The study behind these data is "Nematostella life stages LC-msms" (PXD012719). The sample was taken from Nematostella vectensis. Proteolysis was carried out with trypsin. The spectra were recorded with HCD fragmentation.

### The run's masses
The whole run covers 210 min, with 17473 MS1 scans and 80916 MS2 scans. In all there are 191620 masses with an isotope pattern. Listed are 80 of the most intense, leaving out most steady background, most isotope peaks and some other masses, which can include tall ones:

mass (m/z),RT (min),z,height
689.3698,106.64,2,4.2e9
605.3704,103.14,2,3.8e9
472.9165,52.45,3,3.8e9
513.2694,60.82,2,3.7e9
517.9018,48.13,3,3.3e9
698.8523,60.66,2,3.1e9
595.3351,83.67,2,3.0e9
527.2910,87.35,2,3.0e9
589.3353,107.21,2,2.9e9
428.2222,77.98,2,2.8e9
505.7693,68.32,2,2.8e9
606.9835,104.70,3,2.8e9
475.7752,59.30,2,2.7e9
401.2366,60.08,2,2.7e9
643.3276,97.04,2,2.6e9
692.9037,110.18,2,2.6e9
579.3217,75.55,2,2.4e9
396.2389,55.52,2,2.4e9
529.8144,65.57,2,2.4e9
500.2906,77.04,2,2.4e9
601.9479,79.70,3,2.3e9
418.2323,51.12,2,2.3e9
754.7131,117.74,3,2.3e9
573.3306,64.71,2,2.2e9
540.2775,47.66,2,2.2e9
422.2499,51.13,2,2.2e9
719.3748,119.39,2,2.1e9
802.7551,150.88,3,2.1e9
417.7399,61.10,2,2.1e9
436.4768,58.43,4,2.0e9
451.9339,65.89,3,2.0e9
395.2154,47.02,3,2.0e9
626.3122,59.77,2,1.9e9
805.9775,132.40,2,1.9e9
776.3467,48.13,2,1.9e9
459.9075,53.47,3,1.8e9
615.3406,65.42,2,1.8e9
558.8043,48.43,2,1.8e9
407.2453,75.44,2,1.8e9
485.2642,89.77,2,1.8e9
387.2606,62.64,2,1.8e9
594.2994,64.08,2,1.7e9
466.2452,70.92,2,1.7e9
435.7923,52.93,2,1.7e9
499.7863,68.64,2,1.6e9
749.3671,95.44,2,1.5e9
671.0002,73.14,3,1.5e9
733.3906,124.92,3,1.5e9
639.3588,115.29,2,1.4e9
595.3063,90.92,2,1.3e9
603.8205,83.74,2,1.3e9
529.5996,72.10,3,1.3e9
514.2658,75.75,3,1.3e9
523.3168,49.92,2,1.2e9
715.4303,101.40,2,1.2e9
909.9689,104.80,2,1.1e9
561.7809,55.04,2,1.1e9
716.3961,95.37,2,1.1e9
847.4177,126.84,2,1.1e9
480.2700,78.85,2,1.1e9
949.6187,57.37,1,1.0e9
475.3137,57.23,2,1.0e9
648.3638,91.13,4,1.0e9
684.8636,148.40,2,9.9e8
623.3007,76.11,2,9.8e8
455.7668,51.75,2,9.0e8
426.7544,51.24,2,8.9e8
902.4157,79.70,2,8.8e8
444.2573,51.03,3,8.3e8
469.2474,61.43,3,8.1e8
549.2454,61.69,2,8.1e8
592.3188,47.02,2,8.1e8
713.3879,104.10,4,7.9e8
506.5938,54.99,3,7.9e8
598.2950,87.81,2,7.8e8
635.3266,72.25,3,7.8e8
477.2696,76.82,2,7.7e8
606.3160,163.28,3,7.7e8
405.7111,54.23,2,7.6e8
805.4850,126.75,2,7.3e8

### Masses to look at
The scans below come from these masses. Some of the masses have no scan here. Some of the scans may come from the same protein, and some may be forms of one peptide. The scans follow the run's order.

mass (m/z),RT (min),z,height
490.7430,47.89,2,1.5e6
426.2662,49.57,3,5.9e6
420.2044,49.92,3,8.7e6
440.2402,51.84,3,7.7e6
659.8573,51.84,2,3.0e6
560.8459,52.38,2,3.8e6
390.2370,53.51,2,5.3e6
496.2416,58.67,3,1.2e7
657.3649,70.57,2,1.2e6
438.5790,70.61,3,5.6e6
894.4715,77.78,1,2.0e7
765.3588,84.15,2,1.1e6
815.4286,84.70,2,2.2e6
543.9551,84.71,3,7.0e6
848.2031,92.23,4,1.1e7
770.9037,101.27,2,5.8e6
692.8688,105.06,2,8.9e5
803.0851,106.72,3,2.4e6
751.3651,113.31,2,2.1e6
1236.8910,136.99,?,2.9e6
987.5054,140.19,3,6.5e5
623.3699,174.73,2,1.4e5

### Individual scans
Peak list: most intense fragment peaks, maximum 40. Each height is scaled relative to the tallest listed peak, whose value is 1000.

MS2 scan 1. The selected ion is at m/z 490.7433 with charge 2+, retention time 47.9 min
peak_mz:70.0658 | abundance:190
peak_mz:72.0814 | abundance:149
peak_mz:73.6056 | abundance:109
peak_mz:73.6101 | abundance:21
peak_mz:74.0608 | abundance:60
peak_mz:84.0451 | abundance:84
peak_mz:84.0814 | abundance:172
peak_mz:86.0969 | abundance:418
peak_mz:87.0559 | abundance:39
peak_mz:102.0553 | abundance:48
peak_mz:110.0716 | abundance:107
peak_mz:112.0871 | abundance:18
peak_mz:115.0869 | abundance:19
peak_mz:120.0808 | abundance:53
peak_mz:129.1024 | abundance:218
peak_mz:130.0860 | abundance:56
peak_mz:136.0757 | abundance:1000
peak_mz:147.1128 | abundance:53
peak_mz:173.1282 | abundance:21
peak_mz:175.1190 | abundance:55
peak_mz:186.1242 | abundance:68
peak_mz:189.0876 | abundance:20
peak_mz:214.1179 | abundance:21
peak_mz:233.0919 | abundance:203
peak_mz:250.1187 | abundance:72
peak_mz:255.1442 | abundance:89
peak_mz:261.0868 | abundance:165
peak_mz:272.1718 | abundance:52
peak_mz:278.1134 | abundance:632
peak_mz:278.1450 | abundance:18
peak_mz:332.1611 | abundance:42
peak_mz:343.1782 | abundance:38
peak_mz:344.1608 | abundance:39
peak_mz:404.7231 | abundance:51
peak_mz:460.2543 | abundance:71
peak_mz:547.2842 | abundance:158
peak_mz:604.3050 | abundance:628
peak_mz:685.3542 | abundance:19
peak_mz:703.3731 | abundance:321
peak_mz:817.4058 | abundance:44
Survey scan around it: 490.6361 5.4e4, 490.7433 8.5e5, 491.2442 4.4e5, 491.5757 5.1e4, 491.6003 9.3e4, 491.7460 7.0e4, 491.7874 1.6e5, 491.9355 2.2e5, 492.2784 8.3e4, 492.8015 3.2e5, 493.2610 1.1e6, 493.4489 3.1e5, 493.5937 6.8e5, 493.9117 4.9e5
First choice: YNVGSSTPR (99%)
Protein: Uncharacterized protein (NEMVEDRAFT_v1g239950, A7RQD5)
Labelled peaks: 175.1190: y1; 272.1718: y2; 460.2543: y4; 547.2842: y5; 604.3050: y6; 703.3731: y7; 278.1134: b2; 255.1442: y2-NH3; 261.0868: b2-NH3; 250.1187: a2; 186.1242: internal NV-CO; 189.0876: internal ST; 214.1179: internal NV; 70.0658: imm P; 72.0814: imm V; 74.0608: imm T; 87.0559: imm N; 112.0871: imm R-NH3; 136.0757: imm Y

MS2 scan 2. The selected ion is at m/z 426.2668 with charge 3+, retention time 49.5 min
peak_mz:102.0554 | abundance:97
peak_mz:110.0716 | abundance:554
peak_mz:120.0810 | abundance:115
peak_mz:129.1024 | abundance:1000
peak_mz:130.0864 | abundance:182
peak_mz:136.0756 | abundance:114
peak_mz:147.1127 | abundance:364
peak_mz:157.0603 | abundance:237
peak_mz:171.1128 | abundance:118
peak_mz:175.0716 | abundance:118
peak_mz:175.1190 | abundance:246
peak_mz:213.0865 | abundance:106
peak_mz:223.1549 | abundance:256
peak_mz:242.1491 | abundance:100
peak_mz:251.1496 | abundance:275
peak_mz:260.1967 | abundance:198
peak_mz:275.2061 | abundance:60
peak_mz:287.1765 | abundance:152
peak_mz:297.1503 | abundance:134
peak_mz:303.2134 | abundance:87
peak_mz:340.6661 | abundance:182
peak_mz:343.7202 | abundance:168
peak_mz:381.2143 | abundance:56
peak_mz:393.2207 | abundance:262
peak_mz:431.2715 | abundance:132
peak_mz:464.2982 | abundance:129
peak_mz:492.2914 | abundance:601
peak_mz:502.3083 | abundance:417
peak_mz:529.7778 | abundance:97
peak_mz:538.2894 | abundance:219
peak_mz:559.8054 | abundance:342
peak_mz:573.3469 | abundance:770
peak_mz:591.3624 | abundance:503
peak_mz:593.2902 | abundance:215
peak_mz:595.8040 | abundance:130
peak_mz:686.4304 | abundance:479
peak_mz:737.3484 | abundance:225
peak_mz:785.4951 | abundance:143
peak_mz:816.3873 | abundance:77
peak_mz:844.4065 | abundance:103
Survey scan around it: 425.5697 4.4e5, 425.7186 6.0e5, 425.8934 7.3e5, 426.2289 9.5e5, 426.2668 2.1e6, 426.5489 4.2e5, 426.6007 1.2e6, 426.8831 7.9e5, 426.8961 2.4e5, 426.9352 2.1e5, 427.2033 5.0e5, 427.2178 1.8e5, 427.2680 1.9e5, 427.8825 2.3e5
First choice: HIAAVVLAAQKR (99%)
Protein: RING-type E3 ubiquitin transferase (NEMVEDRAFT_v1g244505, A7SDG7)
Labelled peaks: 175.1190: y1; 303.2134: y2; 431.2715: y3; 502.3083: y4; 573.3469: y5; 287.1765: y5^2+; 686.4304: y6; 343.7202: y6^2+; 785.4951: y7; 251.1496: b2; 393.2207: b4; 492.2914: b5; 591.3624: b6; 223.1549: a2; 464.2982: a5; 171.1128: internal AV; 242.1491: internal AAV; 110.0716: imm H

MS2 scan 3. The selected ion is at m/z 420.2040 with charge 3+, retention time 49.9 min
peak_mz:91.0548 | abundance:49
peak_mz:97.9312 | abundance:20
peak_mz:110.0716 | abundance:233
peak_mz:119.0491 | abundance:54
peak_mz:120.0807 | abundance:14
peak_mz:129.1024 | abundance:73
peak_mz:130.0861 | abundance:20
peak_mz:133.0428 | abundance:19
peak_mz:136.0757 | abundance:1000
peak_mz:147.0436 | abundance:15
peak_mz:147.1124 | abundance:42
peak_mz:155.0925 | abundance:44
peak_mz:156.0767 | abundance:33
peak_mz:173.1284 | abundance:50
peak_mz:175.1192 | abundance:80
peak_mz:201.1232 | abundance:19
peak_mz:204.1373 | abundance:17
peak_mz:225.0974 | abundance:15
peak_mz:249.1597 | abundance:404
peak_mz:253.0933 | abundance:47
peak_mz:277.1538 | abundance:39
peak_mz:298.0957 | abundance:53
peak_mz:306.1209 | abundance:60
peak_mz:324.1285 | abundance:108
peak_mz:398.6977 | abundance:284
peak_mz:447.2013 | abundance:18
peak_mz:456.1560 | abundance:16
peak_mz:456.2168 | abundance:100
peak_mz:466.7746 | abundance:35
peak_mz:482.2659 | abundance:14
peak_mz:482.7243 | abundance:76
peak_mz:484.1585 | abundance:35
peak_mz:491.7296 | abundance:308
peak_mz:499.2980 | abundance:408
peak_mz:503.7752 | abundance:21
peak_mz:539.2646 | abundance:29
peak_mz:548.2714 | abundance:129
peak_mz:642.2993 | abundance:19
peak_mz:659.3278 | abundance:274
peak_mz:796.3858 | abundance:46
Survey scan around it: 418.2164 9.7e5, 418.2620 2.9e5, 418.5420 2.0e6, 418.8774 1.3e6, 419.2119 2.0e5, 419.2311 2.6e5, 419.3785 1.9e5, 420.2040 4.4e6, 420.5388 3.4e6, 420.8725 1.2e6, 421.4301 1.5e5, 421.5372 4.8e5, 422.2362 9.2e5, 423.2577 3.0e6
First choice: YIADHC[Carbamidomethyl]PNLR (99%)
Protein: RING-type E3 ubiquitin transferase (NEMVEDRAFT_v1g244505, A7SDG7)
Labelled peaks: 175.1192: y1; 499.2980: y4; 659.3278: y5; 796.3858: y6; 398.6977: y6^2+; 491.7296: y8^2+; 548.2714: y9^2+; 277.1538: b2; 482.2659: y4-NH3; 642.2993: y5-NH3; 447.2013: y7-H2O^2+; 482.7243: y8-H2O^2+; 539.2646: y9-H2O^2+; 249.1597: a2; 225.0974: internal DH-CO; 253.0933: internal DH; 298.0957: internal HC[Carbamidomethyl]; 324.1285: internal ADH; 484.1585: internal ADHC[Carbamidomethyl]; 110.0716: imm H; 133.0428: imm C(cam); 136.0757: imm Y

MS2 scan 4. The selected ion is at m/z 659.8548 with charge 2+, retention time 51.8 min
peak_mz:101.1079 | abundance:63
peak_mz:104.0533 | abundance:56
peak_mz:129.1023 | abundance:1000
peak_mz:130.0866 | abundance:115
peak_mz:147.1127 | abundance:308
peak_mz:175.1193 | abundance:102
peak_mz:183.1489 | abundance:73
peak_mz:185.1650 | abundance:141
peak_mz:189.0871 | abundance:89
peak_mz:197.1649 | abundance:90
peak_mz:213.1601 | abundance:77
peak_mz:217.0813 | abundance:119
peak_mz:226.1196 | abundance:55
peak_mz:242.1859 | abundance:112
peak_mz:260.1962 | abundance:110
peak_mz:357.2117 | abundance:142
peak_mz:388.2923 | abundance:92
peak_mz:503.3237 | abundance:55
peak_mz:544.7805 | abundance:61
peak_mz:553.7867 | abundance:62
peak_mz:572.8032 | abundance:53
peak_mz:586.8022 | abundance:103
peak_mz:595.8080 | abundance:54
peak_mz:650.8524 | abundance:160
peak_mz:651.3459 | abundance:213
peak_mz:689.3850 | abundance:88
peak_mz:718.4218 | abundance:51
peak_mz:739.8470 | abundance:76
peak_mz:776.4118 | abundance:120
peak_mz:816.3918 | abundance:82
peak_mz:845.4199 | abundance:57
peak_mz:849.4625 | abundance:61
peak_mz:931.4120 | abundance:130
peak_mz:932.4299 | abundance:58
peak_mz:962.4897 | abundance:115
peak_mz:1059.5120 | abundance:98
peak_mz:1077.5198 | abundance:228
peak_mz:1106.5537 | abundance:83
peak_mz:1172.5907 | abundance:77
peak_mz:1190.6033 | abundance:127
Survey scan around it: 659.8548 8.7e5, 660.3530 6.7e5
First choice: KLDWSGEDKIK (99%)
Protein: RING-type E3 ubiquitin transferase (NEMVEDRAFT_v1g244505, A7SDG7)
Labelled peaks: 147.1127: y1; 260.1962: y2; 388.2923: y3; 503.3237: y4; 689.3850: y6; 776.4118: y7; 962.4897: y8; 1077.5198: y9; 1190.6033: y10; 595.8080: y10^2+; 242.1859: b2; 357.2117: b3; 816.3918: b7; 931.4120: b8; 1059.5120: b9; 1172.5907: b10; 586.8022: b10^2+; 129.1023: y1-H2O; 130.0866: y1-NH3; 101.1079: a1; 650.8524: parent-H2O^2+; 651.3459: parent-NH3^2+

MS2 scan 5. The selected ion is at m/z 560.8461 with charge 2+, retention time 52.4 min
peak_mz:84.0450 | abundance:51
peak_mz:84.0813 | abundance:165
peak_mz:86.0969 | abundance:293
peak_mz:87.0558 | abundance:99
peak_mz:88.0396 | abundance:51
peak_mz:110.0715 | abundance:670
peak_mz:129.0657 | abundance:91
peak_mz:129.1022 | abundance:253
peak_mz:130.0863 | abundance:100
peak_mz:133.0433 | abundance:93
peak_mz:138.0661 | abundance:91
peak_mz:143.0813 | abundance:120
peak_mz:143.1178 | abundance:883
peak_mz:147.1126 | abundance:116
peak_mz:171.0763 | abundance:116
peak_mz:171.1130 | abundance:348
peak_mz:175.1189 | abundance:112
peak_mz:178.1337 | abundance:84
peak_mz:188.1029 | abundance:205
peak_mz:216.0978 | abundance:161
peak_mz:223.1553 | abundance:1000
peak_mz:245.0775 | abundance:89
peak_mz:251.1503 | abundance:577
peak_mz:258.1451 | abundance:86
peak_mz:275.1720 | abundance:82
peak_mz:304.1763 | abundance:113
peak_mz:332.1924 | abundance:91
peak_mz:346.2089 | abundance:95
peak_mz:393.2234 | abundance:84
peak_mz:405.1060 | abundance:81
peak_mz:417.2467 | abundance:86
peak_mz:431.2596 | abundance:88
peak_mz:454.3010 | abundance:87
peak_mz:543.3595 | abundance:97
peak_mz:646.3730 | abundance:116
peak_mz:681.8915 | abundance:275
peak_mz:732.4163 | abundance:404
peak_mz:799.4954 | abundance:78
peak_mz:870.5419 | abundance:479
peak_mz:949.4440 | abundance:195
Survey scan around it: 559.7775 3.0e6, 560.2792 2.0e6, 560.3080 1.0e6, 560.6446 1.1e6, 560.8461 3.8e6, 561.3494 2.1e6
Relative to scan 2, the neutral mass is about 156.10 Da lighter. Shared peaks include that scan's b2 and b4. Moved by the same mass: that scan's y2 to 147.1126 (y1 here), y3 to 275.1720 (y2 here), y4 to 346.2089 (y3 here), y5 to 417.2467 (y4 here).
First choice: HIAAVVLAAQK (99%)
Protein: RING-type E3 ubiquitin transferase (NEMVEDRAFT_v1g244505, A7SDG7)
Labelled peaks: 147.1126: y1; 275.1720: y2; 346.2089: y3; 417.2467: y4; 799.4954: y8; 870.5419: y9; 251.1503: b2; 393.2234: b4; 129.1022: y1-H2O; 130.0863: y1-NH3; 258.1451: y2-NH3; 304.1763: b3-H2O; 223.1553: a2; 143.0813: internal AA; 143.1178: internal AV-CO; 171.1130: internal AV; 84.0450: imm Q-NH3; 84.0813: imm K-NH3; 86.0969: imm L/I; 110.0715: imm H

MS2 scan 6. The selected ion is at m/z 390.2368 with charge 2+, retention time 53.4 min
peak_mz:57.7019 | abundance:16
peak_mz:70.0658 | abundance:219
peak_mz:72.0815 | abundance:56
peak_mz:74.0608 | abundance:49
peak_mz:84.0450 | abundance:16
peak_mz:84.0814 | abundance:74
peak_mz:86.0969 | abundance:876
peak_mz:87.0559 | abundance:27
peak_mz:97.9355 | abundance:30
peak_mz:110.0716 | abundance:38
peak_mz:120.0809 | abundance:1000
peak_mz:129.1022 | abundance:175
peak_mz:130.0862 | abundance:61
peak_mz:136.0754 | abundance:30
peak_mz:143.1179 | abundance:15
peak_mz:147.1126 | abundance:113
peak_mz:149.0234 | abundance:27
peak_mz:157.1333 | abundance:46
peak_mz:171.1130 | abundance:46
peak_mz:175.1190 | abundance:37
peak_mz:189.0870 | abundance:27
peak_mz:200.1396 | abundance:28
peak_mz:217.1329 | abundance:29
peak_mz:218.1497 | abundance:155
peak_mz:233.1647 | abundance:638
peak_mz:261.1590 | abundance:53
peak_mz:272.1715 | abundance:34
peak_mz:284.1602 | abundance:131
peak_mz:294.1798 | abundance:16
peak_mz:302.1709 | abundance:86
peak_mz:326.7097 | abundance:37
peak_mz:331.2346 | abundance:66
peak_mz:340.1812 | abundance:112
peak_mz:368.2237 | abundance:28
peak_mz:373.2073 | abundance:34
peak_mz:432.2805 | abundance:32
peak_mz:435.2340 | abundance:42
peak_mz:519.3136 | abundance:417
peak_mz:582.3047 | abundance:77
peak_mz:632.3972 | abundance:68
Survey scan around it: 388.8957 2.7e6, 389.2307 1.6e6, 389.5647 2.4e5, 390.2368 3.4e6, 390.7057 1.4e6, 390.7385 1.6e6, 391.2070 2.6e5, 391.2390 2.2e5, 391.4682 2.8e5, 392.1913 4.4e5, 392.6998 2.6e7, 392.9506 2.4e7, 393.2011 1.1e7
First choice: FISTLAK (99%)
Protein: RING-type E3 ubiquitin transferase (NEMVEDRAFT_v1g244505, A7SDG7)
Labelled peaks: 147.1126: y1; 218.1497: y2; 331.2346: y3; 432.2805: y4; 519.3136: y5; 632.3972: y6; 261.1590: b2; 129.1022: y1-H2O; 130.0862: y1-NH3; 200.1396: y2-H2O; 233.1647: a2; 189.0870: internal ST; 284.1602: internal IST-H2O; 302.1709: internal IST; 373.2073: internal STLA; 74.0608: imm T; 84.0814: imm K-NH3; 86.0969: imm L/I; 120.0809: imm F

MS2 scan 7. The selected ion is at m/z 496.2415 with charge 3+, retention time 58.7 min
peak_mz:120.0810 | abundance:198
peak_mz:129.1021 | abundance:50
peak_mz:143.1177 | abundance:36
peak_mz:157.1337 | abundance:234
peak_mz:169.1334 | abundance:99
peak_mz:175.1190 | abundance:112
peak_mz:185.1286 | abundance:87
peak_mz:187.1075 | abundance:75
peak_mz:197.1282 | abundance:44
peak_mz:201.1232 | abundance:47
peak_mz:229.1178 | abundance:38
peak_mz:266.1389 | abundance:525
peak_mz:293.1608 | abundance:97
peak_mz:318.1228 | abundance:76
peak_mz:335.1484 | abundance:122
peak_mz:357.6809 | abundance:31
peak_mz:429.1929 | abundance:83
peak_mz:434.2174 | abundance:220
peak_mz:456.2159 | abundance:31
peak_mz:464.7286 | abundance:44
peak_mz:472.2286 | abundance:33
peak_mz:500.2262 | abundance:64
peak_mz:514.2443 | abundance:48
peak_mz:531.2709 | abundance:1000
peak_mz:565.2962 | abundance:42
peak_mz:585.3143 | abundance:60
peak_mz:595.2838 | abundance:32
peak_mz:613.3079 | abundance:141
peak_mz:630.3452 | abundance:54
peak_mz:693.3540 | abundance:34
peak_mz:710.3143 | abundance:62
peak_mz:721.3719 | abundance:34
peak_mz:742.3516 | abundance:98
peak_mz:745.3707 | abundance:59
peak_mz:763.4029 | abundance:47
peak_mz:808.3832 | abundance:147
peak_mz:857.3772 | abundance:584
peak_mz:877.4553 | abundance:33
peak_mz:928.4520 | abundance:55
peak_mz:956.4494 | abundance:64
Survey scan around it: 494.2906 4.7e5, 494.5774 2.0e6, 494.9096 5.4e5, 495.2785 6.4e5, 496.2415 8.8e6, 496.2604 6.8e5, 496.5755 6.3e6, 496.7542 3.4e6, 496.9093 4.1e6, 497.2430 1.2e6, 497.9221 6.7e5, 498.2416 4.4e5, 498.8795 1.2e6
First choice: unknown

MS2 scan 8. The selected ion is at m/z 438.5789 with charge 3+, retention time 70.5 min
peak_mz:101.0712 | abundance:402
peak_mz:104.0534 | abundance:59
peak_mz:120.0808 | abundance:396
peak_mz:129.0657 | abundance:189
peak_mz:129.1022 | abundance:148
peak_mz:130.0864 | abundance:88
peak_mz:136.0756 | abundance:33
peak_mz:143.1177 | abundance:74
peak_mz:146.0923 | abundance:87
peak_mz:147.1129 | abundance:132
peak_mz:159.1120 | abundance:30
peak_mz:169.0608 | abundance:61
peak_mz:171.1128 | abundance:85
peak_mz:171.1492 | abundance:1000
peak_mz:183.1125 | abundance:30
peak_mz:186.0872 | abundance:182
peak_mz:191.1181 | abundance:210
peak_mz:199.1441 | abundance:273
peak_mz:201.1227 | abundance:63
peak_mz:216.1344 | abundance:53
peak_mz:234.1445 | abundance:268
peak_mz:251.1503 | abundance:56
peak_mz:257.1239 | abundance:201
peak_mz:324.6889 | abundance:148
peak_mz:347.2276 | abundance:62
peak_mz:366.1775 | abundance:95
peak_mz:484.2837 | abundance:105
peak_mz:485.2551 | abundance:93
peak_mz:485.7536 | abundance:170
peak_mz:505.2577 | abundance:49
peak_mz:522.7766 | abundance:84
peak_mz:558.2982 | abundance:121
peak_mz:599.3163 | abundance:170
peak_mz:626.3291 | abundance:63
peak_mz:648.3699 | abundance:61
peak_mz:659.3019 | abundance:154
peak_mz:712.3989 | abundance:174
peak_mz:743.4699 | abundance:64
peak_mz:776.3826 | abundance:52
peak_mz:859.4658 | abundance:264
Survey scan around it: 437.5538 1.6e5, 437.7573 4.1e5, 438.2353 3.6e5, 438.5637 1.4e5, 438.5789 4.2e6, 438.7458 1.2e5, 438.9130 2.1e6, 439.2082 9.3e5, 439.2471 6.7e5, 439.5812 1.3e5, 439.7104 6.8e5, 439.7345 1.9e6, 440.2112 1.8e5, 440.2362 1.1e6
First choice: VVAGQFLDHISK (99%)
Protein: Uncharacterized protein (NEMVEDRAFT_v1g239950, A7RQD5)
Labelled peaks: 147.1129: y1; 234.1445: y2; 347.2276: y3; 484.2837: y4; 599.3163: y5; 712.3989: y6; 859.4658: y7; 522.7766: y9^2+; 558.2982: y10^2+; 199.1441: b2; 129.1022: y1-H2O; 130.0864: y1-NH3; 216.1344: y2-H2O; 485.7536: y8-NH3^2+; 171.1492: a2; 129.0657: internal AG; 143.1177: internal VA-CO; 171.1128: internal VA; 183.1125: internal IS-H2O; 186.0872: internal GQ; 201.1227: internal IS; 251.1503: internal HI; 257.1239: internal AGQ; 366.1775: internal LDH; 101.0712: imm Q; 120.0808: imm F

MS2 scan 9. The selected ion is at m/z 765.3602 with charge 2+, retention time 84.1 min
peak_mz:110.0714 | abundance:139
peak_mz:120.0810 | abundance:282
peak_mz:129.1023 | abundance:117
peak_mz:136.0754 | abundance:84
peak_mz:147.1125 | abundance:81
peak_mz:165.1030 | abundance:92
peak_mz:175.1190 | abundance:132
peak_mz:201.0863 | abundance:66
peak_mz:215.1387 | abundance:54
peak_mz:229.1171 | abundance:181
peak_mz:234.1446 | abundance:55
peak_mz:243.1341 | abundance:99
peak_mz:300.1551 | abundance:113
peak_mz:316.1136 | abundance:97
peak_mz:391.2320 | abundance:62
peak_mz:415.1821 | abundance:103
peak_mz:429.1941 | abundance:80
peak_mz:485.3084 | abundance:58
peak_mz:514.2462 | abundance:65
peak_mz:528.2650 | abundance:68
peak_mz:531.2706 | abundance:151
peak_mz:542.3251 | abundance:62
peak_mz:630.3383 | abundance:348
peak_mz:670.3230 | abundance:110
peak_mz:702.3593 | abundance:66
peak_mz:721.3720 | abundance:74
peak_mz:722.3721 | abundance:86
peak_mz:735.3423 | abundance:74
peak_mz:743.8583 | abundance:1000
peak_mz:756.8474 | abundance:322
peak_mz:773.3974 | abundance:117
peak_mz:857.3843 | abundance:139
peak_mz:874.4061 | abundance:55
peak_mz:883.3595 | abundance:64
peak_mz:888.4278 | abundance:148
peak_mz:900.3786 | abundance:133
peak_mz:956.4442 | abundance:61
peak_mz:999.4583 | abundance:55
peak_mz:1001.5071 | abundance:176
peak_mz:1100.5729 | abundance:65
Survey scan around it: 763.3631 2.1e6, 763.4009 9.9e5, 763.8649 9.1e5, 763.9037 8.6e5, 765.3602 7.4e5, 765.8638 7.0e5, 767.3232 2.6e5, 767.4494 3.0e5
First choice: FSH[Carbamidomethyl]NLEDVPVC[Carbamidomethyl]R (20%); [Carbamidomethyl]-FSHNLEDVPVC[Carbamidomethyl]R (15%)
Protein: RING-type E3 ubiquitin transferase (NEMVEDRAFT_v1g244505, A7SDG7), if the peptide is right
Labelled peaks under the best match: 175.1190: y1; 531.2706: y4; 630.3383: y5; 874.4061: y7; 429.1941: b3; 900.3786: b7; 999.4583: b8; 514.2462: y4-NH3; 857.3843: y7-NH3; 883.3595: b7-NH3; 756.8474: parent-NH3^2+; 110.0714: imm H; 120.0810: imm F

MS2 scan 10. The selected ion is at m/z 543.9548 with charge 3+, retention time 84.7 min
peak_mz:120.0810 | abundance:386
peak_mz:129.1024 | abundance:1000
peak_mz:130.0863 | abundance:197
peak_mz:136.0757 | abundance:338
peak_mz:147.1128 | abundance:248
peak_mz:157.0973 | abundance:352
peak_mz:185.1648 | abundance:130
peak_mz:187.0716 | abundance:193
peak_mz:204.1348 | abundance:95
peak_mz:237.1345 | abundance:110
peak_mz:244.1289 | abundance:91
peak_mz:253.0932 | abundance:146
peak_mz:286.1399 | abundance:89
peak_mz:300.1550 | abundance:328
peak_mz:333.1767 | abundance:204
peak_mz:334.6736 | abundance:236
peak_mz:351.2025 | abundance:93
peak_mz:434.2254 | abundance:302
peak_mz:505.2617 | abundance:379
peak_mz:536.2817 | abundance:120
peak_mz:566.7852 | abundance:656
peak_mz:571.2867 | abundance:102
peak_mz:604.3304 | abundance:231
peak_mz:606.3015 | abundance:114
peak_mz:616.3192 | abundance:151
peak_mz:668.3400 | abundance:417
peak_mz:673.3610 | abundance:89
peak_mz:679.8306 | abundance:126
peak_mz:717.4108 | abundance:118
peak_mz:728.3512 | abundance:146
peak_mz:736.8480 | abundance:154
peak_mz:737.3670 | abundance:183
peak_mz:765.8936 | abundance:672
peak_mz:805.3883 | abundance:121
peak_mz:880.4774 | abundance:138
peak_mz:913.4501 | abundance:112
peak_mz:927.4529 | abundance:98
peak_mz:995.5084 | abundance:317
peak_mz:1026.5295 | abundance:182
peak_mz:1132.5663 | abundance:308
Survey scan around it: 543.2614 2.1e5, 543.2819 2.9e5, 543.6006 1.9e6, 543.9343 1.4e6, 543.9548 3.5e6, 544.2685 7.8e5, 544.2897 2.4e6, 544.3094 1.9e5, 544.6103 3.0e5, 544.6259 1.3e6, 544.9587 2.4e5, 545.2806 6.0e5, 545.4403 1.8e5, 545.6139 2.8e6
First choice: VGELVHDYLVATGEK (99%)
Protein: RING-type E3 ubiquitin transferase (NEMVEDRAFT_v1g244505, A7SDG7)
Labelled peaks: 147.1128: y1; 333.1767: y3; 434.2254: y4; 505.2617: y5; 604.3304: y6; 717.4108: y7; 880.4774: y8; 995.5084: y9; 1132.5663: y10; 566.7852: y10^2+; 616.3192: y11^2+; 765.8936: y14^2+; 157.0973: b2; 286.1399: b3; 913.4501: b8; 1026.5295: b9; 130.0863: y1-NH3; 244.1289: y5-H2O^2+; 129.1024: a2; 187.0716: internal GE; 237.1345: internal VH; 253.0932: internal HD; 300.1550: internal GEL; 136.0757: imm Y

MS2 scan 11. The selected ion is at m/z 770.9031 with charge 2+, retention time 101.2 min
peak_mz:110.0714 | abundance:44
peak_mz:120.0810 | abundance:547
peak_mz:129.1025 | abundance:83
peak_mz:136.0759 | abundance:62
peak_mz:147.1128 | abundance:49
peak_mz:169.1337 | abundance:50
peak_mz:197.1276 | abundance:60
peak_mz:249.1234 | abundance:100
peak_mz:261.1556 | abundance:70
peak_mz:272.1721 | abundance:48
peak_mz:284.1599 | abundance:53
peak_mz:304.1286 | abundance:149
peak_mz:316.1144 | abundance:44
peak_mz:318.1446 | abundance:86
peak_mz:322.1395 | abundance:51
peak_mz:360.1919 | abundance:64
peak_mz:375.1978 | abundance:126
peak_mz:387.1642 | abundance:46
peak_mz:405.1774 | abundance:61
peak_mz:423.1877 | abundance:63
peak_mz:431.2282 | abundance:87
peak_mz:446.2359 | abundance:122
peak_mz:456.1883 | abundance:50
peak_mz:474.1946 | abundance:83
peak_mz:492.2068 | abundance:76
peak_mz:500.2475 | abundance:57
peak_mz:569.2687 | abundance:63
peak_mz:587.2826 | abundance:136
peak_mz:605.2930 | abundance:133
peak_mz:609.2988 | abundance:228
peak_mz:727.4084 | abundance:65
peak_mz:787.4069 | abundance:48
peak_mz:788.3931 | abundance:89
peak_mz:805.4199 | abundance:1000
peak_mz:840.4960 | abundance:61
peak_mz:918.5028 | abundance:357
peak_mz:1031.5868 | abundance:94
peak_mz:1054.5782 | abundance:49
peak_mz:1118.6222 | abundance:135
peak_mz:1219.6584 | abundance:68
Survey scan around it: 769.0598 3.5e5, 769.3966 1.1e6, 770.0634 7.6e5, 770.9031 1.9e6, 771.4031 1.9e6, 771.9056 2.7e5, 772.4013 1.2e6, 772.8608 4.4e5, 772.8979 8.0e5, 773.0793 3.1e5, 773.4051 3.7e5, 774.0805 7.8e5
First choice: SSFTSLLPVYANNK (99%)
Protein: Uncharacterized protein (NEMVEDRAFT_v1g239950, A7RQD5)
Labelled peaks: 147.1128: y1; 261.1556: y2; 375.1978: y3; 446.2359: y4; 609.2988: y5; 805.4199: y7; 918.5028: y8; 1031.5868: y9; 1118.6222: y10; 1219.6584: y11; 322.1395: b3; 423.1877: b4; 129.1025: y1-H2O; 788.3931: y7-NH3; 304.1286: b3-H2O; 405.1774: b4-H2O; 492.2068: b5-H2O; 605.2930: b6-H2O; 169.1337: internal PV-CO; 197.1276: internal PV; 249.1234: internal FT; 360.1919: internal PVY; 431.2282: internal PVYA; 120.0810: imm F; 136.0759: imm Y

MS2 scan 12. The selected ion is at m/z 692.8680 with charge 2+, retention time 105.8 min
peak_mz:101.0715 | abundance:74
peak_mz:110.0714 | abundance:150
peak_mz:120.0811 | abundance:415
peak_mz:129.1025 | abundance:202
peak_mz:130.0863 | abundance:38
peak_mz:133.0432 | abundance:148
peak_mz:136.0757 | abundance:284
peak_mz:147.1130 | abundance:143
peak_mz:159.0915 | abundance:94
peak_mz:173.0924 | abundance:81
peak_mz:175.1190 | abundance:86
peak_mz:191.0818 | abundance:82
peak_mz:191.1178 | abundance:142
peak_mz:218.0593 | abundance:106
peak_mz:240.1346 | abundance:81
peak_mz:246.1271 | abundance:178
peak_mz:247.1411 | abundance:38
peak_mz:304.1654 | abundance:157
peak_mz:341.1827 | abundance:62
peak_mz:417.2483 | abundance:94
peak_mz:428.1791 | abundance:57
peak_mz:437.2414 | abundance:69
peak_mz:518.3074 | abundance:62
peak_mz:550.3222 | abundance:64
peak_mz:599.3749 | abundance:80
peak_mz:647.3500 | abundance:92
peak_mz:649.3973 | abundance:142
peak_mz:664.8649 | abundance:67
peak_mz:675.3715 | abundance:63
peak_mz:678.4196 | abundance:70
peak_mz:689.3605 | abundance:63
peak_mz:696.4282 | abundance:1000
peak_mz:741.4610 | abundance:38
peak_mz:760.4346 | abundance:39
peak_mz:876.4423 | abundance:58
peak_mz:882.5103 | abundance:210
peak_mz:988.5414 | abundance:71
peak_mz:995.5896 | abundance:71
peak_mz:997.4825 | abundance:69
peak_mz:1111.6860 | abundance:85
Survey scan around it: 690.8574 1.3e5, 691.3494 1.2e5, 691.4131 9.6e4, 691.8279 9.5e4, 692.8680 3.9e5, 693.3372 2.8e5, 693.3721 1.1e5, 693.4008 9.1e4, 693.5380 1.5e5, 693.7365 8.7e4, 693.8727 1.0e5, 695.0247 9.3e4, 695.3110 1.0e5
First choice: ATGC[Carbamidomethyl]LWPPEILK (99%)
Protein: RING-type E3 ubiquitin transferase (NEMVEDRAFT_v1g244505, A7SDG7)
Labelled peaks: 147.1130: y1; 599.3749: y5; 696.4282: y6; 882.5103: y7; 995.5896: y8; 173.0924: b2; 129.1025: y1-H2O; 130.0863: y1-NH3; 678.4196: y6-H2O; 437.2414: internal PPEI; 550.3222: internal PPEIL; 133.0432: imm C(cam); 159.0915: imm W

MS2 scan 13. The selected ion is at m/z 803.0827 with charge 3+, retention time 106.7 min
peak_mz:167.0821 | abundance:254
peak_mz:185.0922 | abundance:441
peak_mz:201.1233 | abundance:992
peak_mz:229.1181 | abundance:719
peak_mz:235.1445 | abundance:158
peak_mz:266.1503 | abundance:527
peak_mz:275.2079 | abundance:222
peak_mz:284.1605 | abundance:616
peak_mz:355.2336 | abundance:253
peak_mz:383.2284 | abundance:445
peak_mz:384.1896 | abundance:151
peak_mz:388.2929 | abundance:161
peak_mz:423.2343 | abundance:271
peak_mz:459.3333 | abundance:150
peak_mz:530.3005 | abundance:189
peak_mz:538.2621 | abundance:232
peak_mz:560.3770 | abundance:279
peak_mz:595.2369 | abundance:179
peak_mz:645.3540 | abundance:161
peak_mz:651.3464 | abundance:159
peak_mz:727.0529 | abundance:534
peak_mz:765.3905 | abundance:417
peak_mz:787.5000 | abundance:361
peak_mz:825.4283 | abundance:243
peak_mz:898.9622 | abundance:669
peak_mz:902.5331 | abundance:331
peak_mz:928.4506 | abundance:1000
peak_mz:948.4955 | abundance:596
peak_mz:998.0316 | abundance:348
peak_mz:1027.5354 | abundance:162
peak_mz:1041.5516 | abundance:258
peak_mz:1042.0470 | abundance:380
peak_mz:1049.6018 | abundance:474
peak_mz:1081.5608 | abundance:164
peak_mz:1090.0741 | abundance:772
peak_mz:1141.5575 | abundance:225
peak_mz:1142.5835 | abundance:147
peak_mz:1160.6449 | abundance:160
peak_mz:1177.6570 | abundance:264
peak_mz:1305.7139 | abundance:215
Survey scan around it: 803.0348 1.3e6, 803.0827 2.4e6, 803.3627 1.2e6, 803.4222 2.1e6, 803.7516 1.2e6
First choice: VEPSVVFNTEQQFDNLTALKK (90%)
Protein: RING-type E3 ubiquitin transferase (NEMVEDRAFT_v1g244505, A7SDG7)
Labelled peaks: 275.2079: y2; 388.2929: y3; 459.3333: y4; 560.3770: y5; 787.5000: y7; 902.5331: y8; 1049.6018: y9; 1177.6570: y10; 1305.7139: y11; 825.4283: y14^2+; 898.9622: y15^2+; 948.4955: y16^2+; 998.0316: y17^2+; 1041.5516: y18^2+; 1090.0741: y19^2+; 727.0529: y19^3+; 229.1181: b2; 1081.5608: y19-NH3^2+; 201.1233: a2; 167.0821: internal PS-H2O; 185.0922: internal PS; 266.1503: internal PSV-H2O; 284.1605: internal PSV; 383.2284: internal PSVV; 530.3005: internal PSVVF; 1042.0470: y18^2+ isotope
Probable co-eluting peptide: STENYLC[Carbamidomethyl]EPTANVYNIDFTR, charge 3, m/z 803.03; its peaks: 423.2343: y3; 538.2621: y4; 595.2369: b5; 651.3464: y5; 765.3905: y6; 928.4506: y7; 1141.5575: y9

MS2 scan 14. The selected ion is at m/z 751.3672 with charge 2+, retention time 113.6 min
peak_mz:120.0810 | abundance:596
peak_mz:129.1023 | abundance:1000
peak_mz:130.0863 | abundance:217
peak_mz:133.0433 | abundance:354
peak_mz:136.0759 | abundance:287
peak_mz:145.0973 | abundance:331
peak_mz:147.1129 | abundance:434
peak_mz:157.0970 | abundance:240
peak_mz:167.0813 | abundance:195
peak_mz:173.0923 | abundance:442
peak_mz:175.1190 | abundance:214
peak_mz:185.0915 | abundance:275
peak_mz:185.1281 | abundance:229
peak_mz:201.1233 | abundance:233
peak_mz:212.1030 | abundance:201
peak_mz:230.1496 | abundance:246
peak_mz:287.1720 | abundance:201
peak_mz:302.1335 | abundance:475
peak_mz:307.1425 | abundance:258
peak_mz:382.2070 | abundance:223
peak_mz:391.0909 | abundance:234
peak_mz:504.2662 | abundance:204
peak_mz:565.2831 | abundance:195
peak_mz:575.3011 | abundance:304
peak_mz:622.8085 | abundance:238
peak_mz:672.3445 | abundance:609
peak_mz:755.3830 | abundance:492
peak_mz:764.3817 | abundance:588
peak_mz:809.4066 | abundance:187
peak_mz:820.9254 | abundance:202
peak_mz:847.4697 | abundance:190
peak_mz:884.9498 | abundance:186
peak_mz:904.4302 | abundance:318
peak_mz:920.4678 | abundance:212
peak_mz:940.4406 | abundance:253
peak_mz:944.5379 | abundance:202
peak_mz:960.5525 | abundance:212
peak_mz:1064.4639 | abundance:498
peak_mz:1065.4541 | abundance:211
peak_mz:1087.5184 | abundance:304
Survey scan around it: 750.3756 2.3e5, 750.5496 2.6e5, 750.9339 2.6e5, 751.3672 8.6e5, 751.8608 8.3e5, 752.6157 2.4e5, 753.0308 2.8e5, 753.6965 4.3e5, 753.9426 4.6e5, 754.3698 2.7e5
First choice: TAELFMMITETSK (99%)
Protein: RING-type E3 ubiquitin transferase (NEMVEDRAFT_v1g244505, A7SDG7)
Labelled peaks: 147.1129: y1; 565.2831: y5; 809.4066: y7; 940.4406: y8; 1087.5184: y9; 173.0923: b2; 302.1335: b3; 129.1023: y1-H2O; 130.0863: y1-NH3; 145.0973: a2; 120.0810: imm F

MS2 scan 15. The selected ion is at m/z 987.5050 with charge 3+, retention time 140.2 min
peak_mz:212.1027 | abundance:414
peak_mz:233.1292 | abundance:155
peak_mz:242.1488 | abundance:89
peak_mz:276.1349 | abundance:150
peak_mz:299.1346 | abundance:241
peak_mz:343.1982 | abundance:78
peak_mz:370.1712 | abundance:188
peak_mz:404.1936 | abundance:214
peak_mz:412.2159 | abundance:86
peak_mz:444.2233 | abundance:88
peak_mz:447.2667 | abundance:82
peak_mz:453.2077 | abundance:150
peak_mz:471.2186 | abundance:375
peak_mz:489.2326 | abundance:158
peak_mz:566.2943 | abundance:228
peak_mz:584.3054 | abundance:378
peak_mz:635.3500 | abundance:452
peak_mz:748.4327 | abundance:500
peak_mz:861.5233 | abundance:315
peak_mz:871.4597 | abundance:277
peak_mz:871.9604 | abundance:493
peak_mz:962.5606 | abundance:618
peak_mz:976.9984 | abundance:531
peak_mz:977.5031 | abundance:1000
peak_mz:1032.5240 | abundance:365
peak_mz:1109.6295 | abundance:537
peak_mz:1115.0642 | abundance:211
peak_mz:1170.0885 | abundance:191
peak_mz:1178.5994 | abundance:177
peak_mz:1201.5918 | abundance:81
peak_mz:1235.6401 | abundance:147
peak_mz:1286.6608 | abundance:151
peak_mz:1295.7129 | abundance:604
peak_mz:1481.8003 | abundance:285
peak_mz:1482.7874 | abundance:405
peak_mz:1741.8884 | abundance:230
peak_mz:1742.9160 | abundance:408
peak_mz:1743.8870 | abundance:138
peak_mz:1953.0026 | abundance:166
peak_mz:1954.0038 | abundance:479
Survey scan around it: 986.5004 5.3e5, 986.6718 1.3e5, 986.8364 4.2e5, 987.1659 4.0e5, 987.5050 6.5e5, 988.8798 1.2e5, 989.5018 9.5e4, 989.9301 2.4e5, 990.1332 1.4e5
First choice: ATSGATIQFQPNPYWWFTIISTSGKR picked at isotope +3 (50%); ATSGATIQFQPN[Deamidated]PYWWFTIISTSGKR picked at isotope +2 (30%); ATSGATIQFQ[Deamidated]PNPYWWFTIISTSGKR picked at isotope +2 (5%)
Protein: Uncharacterized protein (NEMVEDRAFT_v1g239950, A7RQD5)
Labelled peaks under the best match: 447.2667: y4; 635.3500: y6; 748.4327: y7; 861.5233: y8; 962.5606: y9; 1109.6295: y10; 1295.7129: y11; 1481.8003: y12; 1741.8884: y14; 871.4597: y14^2+; 1953.0026: y16; 976.9984: y16^2+; 1178.5994: y19^2+; 489.2326: b6; 1032.5240: y17-NH3^2+; 1170.0885: y19-NH3^2+; 299.1346: b4-H2O; 370.1712: b5-H2O; 471.2186: b6-H2O; 584.3054: b7-H2O; 212.1027: internal PN; 242.1488: internal IQ; 276.1349: internal QF; 343.1982: internal TIQ; 404.1936: internal QFQ; 871.9604: y14^2+ isotope; 977.5031: y16^2+ isotope; 1954.0038: y16 isotope

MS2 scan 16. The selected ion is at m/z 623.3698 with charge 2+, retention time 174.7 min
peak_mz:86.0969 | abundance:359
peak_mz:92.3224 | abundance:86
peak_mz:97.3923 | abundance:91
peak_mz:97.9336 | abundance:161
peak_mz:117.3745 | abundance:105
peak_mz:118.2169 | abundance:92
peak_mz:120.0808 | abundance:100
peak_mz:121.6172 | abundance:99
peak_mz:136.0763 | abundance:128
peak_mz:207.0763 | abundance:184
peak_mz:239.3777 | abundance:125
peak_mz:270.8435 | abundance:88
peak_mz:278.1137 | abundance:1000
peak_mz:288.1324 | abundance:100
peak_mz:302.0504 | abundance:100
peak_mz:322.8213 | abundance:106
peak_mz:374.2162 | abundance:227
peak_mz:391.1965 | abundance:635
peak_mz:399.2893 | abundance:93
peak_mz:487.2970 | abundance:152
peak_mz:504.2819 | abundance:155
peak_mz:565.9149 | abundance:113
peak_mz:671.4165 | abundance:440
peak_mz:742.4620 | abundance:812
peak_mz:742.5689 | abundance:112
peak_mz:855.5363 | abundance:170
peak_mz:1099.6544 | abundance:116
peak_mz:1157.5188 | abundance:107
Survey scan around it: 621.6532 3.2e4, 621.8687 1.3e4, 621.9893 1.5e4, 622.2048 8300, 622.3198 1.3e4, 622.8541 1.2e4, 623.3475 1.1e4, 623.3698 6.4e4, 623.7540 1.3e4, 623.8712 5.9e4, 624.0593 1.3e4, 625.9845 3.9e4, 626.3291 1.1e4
First choice: [Carbamyl]-YALLAAILAGAR (90%)
Protein: Uncharacterized protein (NEMVEDRAFT_v1g239950, A7RQD5)
Labelled peaks: 374.2162: y4; 487.2970: y5; 671.4165: y7; 742.4620: y8; 855.5363: y9; 207.0763: b1; 278.1137: b2; 391.1965: b3; 504.2819: b4; 86.0969: imm L/I; 136.0763: imm Y

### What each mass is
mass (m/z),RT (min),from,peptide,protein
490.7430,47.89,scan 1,YNVGSSTPR,Uncharacterized protein (A7RQD5)
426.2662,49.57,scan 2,HIAAVVLAAQKR,RING-type E3 ubiquitin transferase (A7SDG7)
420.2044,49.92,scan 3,YIADHC[Carbamidomethyl]PNLR,RING-type E3 ubiquitin transferase (A7SDG7)
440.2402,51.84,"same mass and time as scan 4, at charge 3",KLDWSGEDKIK,RING-type E3 ubiquitin transferase (A7SDG7)
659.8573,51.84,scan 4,KLDWSGEDKIK,RING-type E3 ubiquitin transferase (A7SDG7)
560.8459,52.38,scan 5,HIAAVVLAAQK,RING-type E3 ubiquitin transferase (A7SDG7)
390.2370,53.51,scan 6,FISTLAK,RING-type E3 ubiquitin transferase (A7SDG7)
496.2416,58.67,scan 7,unassigned,-
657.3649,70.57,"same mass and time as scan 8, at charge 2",VVAGQFLDHISK,Uncharacterized protein (A7RQD5)
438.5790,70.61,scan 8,VVAGQFLDHISK,Uncharacterized protein (A7RQD5)
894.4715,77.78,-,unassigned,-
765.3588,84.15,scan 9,FSH[Carbamidomethyl]NLEDVPVC[Carbamidomethyl]R (only a guess),"RING-type E3 ubiquitin transferase (A7SDG7), if the peptide is right"
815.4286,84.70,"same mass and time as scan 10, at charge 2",VGELVHDYLVATGEK,RING-type E3 ubiquitin transferase (A7SDG7)
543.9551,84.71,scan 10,VGELVHDYLVATGEK,RING-type E3 ubiquitin transferase (A7SDG7)
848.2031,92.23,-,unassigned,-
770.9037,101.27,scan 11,SSFTSLLPVYANNK,Uncharacterized protein (A7RQD5)
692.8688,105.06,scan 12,ATGC[Carbamidomethyl]LWPPEILK,RING-type E3 ubiquitin transferase (A7SDG7)
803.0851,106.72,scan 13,VEPSVVFNTEQQFDNLTALKK,RING-type E3 ubiquitin transferase (A7SDG7)
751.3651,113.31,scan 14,TAELFMMITETSK,RING-type E3 ubiquitin transferase (A7SDG7)
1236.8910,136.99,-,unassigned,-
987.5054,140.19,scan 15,ATSGATIQFQPNPYWWFTIISTSGKR picked at isotope +3 (uncertain),Uncharacterized protein (A7RQD5)
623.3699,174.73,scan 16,[Carbamyl]-YALLAAILAGAR,Uncharacterized protein (A7RQD5)

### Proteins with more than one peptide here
- Scans 1, 8, 11, 15 and 16: 5 peptides of Uncharacterized protein (NEMVEDRAFT_v1g239950, A7RQD5). These scans cover residues 57-68, 128-136, 151-164 and 207-244 of its 513 residues.
- Scans 2, 3, 4, 5, 6, 10, 12, 13 and 14: 9 peptides of RING-type E3 ubiquitin transferase (NEMVEDRAFT_v1g244505, A7SDG7). These scans cover residues 204-210, 241-253, 276-287, 330-344, 377-387, 392-403, 532-552 and 630-639 of its 752 residues. Scan 9 may belong here too.